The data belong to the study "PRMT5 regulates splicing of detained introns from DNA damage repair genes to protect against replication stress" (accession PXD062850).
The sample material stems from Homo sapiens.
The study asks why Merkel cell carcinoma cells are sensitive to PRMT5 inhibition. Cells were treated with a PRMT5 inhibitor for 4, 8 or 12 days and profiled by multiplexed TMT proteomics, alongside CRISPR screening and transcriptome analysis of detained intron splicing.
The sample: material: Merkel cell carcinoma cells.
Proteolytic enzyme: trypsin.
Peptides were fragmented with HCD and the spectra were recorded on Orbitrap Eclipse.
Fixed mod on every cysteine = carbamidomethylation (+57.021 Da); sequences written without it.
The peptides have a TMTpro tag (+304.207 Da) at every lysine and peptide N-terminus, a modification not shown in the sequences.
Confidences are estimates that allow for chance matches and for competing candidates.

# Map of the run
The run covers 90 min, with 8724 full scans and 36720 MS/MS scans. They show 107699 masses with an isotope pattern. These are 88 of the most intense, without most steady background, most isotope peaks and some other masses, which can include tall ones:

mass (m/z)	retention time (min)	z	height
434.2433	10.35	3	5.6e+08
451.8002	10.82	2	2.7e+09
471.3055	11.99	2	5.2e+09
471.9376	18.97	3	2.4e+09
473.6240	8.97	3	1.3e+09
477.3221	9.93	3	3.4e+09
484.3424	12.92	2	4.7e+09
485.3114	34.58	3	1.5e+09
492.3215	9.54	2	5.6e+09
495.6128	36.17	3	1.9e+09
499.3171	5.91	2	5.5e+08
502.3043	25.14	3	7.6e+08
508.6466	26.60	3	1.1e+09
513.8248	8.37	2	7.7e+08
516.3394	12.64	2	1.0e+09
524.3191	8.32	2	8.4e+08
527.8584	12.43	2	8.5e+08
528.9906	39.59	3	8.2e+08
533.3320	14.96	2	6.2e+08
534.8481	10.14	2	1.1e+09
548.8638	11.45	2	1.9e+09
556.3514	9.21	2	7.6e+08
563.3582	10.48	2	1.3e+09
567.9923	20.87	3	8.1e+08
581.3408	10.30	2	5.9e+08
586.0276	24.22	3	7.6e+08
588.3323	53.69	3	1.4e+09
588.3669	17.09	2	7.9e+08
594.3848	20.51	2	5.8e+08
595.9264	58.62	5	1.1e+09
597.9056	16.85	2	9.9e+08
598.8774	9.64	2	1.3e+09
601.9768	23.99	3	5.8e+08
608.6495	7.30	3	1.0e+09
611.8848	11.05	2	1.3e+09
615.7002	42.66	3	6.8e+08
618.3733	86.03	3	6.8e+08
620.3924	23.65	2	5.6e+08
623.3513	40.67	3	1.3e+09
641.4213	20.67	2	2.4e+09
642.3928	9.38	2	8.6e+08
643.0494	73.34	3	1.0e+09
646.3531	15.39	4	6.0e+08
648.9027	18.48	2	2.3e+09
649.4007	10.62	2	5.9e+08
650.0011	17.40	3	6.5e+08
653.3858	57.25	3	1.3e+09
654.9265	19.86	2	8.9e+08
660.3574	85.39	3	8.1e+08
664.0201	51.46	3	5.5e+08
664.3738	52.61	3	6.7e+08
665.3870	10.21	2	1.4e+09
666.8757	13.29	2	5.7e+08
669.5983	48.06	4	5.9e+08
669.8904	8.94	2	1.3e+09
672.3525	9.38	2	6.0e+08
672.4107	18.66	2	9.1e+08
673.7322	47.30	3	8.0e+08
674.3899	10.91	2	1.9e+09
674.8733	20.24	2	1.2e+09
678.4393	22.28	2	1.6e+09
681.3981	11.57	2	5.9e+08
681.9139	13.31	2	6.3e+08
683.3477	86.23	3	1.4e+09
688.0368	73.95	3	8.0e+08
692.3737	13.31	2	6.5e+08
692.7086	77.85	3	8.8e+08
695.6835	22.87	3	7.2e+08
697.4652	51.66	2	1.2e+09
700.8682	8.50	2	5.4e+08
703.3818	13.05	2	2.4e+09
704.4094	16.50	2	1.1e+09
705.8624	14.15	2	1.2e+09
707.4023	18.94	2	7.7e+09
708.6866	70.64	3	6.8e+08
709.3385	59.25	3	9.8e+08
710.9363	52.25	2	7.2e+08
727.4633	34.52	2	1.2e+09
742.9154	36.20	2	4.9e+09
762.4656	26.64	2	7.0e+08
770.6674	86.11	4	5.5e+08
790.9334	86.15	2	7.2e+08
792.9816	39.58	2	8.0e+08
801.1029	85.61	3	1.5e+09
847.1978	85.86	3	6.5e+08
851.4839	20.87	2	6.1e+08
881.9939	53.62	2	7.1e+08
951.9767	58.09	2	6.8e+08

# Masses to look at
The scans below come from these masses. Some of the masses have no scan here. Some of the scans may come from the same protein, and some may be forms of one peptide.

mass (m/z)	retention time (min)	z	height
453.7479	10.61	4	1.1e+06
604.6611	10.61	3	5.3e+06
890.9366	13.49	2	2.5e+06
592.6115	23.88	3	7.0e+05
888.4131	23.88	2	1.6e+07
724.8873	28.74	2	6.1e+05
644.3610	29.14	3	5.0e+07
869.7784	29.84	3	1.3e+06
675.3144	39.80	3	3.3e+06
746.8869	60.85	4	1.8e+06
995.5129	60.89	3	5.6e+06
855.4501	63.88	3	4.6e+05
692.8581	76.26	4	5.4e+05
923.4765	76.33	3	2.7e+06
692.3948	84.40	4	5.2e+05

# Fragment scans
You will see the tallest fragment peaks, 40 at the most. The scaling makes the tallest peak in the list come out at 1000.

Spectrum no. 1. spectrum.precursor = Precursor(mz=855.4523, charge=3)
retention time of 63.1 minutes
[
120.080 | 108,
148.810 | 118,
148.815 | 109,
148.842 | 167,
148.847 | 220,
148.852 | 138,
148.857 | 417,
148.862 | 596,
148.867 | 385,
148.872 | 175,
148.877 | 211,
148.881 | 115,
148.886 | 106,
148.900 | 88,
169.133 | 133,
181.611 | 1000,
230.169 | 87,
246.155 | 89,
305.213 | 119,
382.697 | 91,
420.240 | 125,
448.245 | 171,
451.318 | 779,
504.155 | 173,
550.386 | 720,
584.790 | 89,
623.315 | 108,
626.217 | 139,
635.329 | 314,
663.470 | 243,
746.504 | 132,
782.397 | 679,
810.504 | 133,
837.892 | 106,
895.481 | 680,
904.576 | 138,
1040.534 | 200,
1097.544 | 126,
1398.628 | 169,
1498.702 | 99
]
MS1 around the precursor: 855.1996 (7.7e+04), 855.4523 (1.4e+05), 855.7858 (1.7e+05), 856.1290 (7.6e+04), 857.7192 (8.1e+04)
Best candidate: DGGTFISDADDVVSAM(ox)IVK [99%]
Source protein: Protein IWS1 homolog (IWS1, Q96ST2)
Matched peaks:
451.318 y_1
550.386 y_2
895.481 b_6
782.397 b_5
635.329 b_4
663.470 y_3
1398.628 b_11
904.576 y_6-CH4SO
810.504 y_4
746.504 y_4-CH4SO
1097.544 b_8
420.240 b_1
305.213 cleaved tag
120.080 Imm-F

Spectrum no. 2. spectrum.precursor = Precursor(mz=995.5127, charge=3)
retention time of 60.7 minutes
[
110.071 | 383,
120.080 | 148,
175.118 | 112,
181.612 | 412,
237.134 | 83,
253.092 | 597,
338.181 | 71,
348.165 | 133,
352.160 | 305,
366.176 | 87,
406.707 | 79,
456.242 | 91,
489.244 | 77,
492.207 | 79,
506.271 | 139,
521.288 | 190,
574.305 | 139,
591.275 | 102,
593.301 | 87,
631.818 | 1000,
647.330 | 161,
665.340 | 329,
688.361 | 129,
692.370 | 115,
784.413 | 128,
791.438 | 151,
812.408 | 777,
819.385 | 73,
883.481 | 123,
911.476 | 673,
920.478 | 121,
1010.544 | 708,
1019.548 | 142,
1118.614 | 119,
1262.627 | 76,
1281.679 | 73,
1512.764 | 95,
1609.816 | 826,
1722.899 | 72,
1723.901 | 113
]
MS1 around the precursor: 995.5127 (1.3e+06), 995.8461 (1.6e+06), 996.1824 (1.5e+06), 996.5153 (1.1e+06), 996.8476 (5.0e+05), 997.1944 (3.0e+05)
Best candidate: TDGSFVVHDIPSGSYVVEVVSPAYR [99%]
Source protein: Endoplasmic reticulum membrane protein complex subunit 7 (EMC7, Q9NPA0)
Matched peaks:
631.818 b_9(2+)
1609.816 y_15
812.408 b_5
1010.544 b_7
911.476 b_6
253.092 int HD
110.071 Imm-H
665.340 b_4
352.160 int VHD
521.288 b_2
647.330 b_4-H2O
791.438 y_7
120.080 Imm-F
1019.548 y_9
574.305 b_8(2+)
506.271 y_4
688.361 b_10(2+)
784.413 a_5
883.481 a_6
920.478 y_8
1118.614 y_10
692.370 y_6
1723.901 y_16+i
175.118 y_1
591.275 int PSGSYV
1512.764 y_14
593.301 y_5
366.176 int HDI
237.134 int VH
492.207 int PSGSY
489.244 y_4-NH3
1262.627 b_9
1281.679 y_11
1722.899 y_16
338.181 y_2

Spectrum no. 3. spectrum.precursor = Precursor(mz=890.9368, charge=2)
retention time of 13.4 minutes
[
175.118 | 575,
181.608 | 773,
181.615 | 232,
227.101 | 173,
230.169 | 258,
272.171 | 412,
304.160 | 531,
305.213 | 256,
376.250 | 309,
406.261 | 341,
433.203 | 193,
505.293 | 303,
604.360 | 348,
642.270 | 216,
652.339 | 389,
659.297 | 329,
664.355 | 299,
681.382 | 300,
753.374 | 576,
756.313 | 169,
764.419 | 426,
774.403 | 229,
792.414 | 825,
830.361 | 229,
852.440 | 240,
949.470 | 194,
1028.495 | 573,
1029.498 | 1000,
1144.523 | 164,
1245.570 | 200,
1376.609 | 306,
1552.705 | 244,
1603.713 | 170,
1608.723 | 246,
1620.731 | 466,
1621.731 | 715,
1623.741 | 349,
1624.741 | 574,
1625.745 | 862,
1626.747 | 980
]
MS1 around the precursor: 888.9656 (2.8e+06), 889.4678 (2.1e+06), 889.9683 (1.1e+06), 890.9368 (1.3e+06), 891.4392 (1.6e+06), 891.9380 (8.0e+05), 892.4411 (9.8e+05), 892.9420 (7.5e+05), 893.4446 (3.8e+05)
Best candidate: TMTDVVGNPEEER [99%]
Source protein: SWI/SNF-related matrix-associated actin-dependent regulator of chromatin subfamily D member 1 (SMARCD1, Q96GM5)
Matched peaks:
753.374 b_4
175.118 y_1
1028.495 y_9
304.160 y_2
406.261 b_1
659.297 y_5
305.213 cleaved tag
852.440 b_5
830.361 y_7
642.270 y_5-NH3
433.203 y_3
756.313 y_6-NH3

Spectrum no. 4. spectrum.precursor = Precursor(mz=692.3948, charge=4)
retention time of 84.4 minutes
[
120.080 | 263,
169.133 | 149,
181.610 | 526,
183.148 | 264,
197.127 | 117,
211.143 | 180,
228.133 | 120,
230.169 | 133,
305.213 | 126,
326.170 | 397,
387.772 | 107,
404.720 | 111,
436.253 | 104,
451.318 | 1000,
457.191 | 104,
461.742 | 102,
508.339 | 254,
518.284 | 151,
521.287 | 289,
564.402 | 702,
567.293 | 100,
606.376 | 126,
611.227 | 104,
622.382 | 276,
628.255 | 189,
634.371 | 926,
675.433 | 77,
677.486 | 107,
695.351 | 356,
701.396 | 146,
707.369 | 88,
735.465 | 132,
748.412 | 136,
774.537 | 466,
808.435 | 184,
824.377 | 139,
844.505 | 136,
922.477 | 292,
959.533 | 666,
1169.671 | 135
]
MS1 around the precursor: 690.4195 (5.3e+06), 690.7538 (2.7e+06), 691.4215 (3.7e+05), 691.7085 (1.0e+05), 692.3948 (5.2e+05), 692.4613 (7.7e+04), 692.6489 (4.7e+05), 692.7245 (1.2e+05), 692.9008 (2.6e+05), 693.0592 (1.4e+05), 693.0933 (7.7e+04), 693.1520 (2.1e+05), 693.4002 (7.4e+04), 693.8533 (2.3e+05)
Best candidate: SELPLDPLPVPTEEGNPLLK [90%]
Source protein: Neutral amino acid transporter B(0) (SLC1A5, Q15758)
Matched peaks:
451.318 y_1
634.371 b_3
564.402 y_2
959.533 b_6
774.537 y_4
326.170 int PLD
521.287 b_2
183.148 int LP-CO
628.255 int PTEEGN
211.143 int LP
169.133 int PV-CO
701.396 y_10(2+)
844.505 b_5
1169.671 b_8
305.213 cleaved tag
606.376 a_3
197.127 int PV
387.772 y_4(2+)
677.486 y_3
457.191 int PTEE

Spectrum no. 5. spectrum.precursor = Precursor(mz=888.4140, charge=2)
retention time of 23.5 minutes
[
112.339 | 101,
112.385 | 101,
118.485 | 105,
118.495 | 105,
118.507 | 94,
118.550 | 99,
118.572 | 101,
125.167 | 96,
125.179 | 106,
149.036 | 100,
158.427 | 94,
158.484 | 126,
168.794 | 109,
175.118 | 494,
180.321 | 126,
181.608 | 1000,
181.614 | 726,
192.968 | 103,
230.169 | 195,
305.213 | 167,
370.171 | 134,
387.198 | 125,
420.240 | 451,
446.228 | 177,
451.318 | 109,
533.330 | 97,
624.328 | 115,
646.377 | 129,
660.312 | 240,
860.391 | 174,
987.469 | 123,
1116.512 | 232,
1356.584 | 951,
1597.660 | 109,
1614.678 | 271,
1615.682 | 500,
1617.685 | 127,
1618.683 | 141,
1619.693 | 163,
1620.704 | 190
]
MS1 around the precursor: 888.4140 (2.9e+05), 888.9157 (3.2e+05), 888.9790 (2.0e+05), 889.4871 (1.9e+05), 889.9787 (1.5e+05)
Best candidate: DGFYEAELCPDR [99%]
Source protein: Transcription factor p65 (RELA, Q04206)
Matched peaks:
1356.584 y_11
175.118 y_1
420.240 b_1
660.312 y_5
1116.512 b_7
860.391 y_7
305.213 cleaved tag
370.171 y_3-NH3
387.198 y_3
987.469 b_6
624.328 b_3

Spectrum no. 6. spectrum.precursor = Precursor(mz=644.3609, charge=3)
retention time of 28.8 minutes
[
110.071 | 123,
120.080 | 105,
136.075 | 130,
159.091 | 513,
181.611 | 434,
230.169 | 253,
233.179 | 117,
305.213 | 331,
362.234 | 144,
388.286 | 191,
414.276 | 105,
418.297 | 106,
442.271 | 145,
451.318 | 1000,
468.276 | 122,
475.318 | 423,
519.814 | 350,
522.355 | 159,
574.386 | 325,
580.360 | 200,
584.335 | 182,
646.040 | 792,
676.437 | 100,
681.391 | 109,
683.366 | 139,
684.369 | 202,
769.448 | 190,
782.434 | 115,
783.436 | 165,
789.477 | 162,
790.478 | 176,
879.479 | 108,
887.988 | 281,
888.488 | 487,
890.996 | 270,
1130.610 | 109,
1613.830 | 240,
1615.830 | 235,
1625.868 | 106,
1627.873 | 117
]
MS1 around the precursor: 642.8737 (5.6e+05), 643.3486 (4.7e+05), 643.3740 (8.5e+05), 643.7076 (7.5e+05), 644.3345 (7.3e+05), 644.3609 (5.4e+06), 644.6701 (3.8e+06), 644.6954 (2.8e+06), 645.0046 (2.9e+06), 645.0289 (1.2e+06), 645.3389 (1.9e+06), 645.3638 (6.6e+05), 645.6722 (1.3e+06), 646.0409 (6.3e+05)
Best candidate: not identified

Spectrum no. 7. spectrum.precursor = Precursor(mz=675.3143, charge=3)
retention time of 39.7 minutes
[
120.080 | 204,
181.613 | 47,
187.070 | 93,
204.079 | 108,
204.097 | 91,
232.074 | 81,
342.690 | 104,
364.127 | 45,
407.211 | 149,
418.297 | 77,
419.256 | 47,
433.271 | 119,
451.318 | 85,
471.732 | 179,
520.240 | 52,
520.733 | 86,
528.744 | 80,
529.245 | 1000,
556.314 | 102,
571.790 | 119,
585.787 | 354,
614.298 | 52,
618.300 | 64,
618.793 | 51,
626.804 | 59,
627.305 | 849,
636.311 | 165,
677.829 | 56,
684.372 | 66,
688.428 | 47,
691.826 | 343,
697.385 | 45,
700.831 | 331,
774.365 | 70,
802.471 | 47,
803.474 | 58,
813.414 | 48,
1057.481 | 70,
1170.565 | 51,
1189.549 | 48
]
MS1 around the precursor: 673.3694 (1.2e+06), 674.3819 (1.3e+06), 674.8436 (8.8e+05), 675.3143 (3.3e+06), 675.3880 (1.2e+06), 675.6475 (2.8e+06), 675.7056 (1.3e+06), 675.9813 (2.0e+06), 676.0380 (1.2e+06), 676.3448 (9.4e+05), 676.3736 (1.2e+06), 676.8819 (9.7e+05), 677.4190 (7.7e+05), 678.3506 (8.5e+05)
Best candidate: NHQEEDLTEFLCAN [99%]
Source protein: Protein canopy homolog 3 (CNPY3, Q9BT09)
Matched peaks:
529.245 b_6(2+)
627.305 b_8-H2O(2+)
585.787 b_7(2+)
691.826 b_9-H2O(2+)
700.831 b_9(2+)
120.080 Imm-F
471.732 b_5(2+)
636.311 b_8(2+)
407.211 b_4(2+)
204.079 int CA-CO
342.690 b_3(2+)
556.314 b_2
187.070 y_2-NH3
204.097 y_2
520.733 b_6-NH3(2+)
232.074 int CA
1057.481 b_6
774.365 b_10(2+)
684.372 b_3
520.240 b_6-H2O(2+)
1170.565 b_7
813.414 b_4
419.256 b_1
364.127 y_3

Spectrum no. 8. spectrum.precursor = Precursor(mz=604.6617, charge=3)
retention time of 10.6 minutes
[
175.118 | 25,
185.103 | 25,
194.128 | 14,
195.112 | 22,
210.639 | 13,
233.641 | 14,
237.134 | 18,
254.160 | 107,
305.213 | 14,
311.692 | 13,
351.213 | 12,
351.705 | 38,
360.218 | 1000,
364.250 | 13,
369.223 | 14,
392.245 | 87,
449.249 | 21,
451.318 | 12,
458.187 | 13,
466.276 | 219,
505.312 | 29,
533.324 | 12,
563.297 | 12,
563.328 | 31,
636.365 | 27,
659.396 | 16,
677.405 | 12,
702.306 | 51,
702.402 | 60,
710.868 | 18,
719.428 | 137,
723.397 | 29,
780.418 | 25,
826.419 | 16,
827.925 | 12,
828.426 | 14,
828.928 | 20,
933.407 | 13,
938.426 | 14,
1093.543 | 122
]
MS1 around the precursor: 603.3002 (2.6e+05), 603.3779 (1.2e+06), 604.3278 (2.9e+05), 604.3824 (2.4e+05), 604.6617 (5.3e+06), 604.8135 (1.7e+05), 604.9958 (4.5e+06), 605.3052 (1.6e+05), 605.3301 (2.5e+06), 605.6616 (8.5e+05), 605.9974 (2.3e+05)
Best candidate: SPFSGPTDPRPPPR [99%]
Source protein: Transcription factor p65 (RELA, Q04206)
Matched peaks:
360.218 y_6(2+)
466.276 y_4
719.428 y_6
1093.543 b_8
254.160 y_2-H2O
392.245 b_1
702.402 y_6-NH3
351.705 y_6-NH3(2+)
723.397 b_4
636.365 b_3
175.118 y_1
780.418 b_5
195.112 int PP
449.249 y_4-NH3
710.868 y_13(2+)
369.223 y_3
305.213 cleaved tag
233.641 y_4(2+)
364.250 a_1
311.692 y_5(2+)
351.213 y_3-H2O

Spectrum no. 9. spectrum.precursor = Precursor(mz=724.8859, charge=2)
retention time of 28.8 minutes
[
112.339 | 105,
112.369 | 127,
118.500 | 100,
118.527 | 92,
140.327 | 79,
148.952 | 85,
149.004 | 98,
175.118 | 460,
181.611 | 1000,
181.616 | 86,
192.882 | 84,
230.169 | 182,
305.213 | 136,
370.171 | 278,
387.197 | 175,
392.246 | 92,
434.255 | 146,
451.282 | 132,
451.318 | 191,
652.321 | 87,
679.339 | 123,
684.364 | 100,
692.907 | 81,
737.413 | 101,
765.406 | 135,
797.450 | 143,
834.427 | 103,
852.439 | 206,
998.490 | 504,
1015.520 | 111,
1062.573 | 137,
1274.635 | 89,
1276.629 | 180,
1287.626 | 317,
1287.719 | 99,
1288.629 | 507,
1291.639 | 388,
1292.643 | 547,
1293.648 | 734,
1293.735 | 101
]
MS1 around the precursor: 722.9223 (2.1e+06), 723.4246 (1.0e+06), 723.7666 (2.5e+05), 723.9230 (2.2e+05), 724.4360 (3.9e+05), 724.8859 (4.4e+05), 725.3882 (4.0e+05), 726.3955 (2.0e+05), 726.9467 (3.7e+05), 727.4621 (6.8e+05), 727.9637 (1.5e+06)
Best candidate: EW(diox)LSPLPDR [90%]
Source protein: Protein IWS1 homolog (IWS1, Q96ST2)
Matched peaks:
998.490 y_8-NH3
175.118 y_1
370.171 y_3-NH3
852.439 b_4
387.197 y_3
434.255 b_1
797.450 y_7
1062.573 b_6
305.213 cleaved tag
765.406 b_3
1015.520 y_8
834.427 b_4-H2O
737.413 a_3
684.364 y_6
652.321 b_2

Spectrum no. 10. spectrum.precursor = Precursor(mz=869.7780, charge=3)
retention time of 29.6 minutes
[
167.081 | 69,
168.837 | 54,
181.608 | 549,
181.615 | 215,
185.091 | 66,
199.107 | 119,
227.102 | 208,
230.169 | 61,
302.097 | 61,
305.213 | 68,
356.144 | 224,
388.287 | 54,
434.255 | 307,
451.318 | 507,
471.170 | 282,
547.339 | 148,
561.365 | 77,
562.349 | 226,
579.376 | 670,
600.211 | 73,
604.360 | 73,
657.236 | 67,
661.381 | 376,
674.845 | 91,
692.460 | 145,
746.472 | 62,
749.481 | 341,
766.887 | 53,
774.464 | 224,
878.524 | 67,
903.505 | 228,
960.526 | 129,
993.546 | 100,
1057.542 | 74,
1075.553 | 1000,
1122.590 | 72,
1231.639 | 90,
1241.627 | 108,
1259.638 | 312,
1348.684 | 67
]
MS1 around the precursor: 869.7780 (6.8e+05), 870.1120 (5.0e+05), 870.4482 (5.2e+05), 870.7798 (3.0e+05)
Best candidate: ELGGLEGDPSPEEDEGIQK [99%]
Source protein: Protein canopy homolog 3 (CNPY3, Q9BT09)
Matched peaks:
1075.553 b_8
579.376 y_2
451.318 y_1
661.381 b_4
749.481 y_4
1259.638 b_10
434.255 b_1
471.170 int PEED
903.505 b_6
562.349 y_2-NH3
774.464 b_5
356.144 int PEE
227.102 int PE
547.339 b_2
692.460 y_3
960.526 b_7
199.107 int PE-CO
1241.627 b_10-H2O
993.546 y_6
674.845 y_9(2+)
1231.639 a_10
561.365 y_2-H2O
1057.542 b_8-H2O
604.360 b_3
600.211 int PEEDE
1122.590 y_7
167.081 int PS-H2O
305.213 cleaved tag
657.236 int PEEDEG
878.524 y_5
1348.684 y_9
185.091 int PS
746.472 a_5
302.097 int EGD
766.887 y_11(2+)

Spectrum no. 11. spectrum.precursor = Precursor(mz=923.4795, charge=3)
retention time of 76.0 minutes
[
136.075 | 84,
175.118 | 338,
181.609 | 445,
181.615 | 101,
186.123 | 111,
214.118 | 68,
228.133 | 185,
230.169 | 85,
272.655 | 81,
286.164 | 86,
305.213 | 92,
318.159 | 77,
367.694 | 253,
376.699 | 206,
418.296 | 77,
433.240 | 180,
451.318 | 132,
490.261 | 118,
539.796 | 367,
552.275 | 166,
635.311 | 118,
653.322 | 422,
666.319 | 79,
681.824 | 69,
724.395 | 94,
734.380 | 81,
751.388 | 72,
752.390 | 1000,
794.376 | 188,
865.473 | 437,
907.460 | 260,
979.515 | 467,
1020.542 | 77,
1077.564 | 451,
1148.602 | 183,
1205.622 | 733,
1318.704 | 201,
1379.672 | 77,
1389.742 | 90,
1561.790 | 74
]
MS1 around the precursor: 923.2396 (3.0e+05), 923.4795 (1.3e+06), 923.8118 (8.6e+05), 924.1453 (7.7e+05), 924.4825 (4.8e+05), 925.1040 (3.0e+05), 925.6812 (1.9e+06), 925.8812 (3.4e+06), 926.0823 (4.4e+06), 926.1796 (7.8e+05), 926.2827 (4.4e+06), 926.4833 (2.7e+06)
Best candidate: SCTVLNVEGDALGAGLLQNYVDR [99%]
Source protein: Neutral amino acid transporter B(0) (SLC1A5, Q15758)
Matched peaks:
752.390 b_4
1205.622 y_11
979.515 b_6
1077.564 y_9
865.473 b_5
653.322 b_3
175.118 y_1
907.460 y_7
1318.704 y_12
794.376 y_6
228.133 int LN
1148.602 y_10
552.275 b_2
635.311 b_3-H2O
186.123 int NV-CO
724.395 a_4
305.213 cleaved tag
1389.742 y_13
136.075 Imm-Y
734.380 b_4-H2O
666.319 y_5
1020.542 y_8
1379.672 b_10
1561.790 y_15
214.118 int NV

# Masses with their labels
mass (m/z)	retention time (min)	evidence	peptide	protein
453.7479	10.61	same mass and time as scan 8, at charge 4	SPFSGPTDPRPPPR	RELA
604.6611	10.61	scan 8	SPFSGPTDPRPPPR	RELA
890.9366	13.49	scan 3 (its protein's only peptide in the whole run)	TMTDVVGNPEEER	SMARCD1 (rests on one peptide)
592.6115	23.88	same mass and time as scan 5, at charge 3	DGFYEAELCPDR	RELA
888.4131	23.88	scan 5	DGFYEAELCPDR	RELA
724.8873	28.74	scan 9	EW(diox)LSPLPDR	IWS1
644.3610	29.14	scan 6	unknown	-
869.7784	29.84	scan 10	ELGGLEGDPSPEEDEGIQK	CNPY3
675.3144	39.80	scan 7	NHQEEDLTEFLCAN	CNPY3
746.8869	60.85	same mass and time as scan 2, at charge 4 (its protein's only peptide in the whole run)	TDGSFVVHDIPSGSYVVEVVSPAYR	EMC7 (rests on one peptide)
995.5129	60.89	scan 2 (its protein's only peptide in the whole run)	TDGSFVVHDIPSGSYVVEVVSPAYR	EMC7 (rests on one peptide)
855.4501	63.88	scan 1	DGGTFISDADDVVSAM(ox)IVK	IWS1
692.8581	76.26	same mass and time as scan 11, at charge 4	SCTVLNVEGDALGAGLLQNYVDR	SLC1A5
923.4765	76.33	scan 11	SCTVLNVEGDALGAGLLQNYVDR	SLC1A5
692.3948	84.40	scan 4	SELPLDPLPVPTEEGNPLLK	SLC1A5

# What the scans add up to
- Scans 1 and 9: 2 peptides of Protein IWS1 homolog (IWS1, Q96ST2). These scans cover residues 548-566 and 618-626 of its 819 residues.
- Scans 4 and 11: 2 peptides of Neutral amino acid transporter B(0) (SLC1A5, Q15758). These scans cover residues 466-488 and 503-522 of its 541 residues.
- Scans 5 and 8: 2 peptides of Transcription factor p65 (RELA, Q04206). These scans cover residues 97-108 and 316-329 of its 551 residues.
- Scans 7 and 10: 2 peptides of Protein canopy homolog 3 (CNPY3, Q9BT09). These scans cover residues 183-196 and 248-266 of its 278 residues.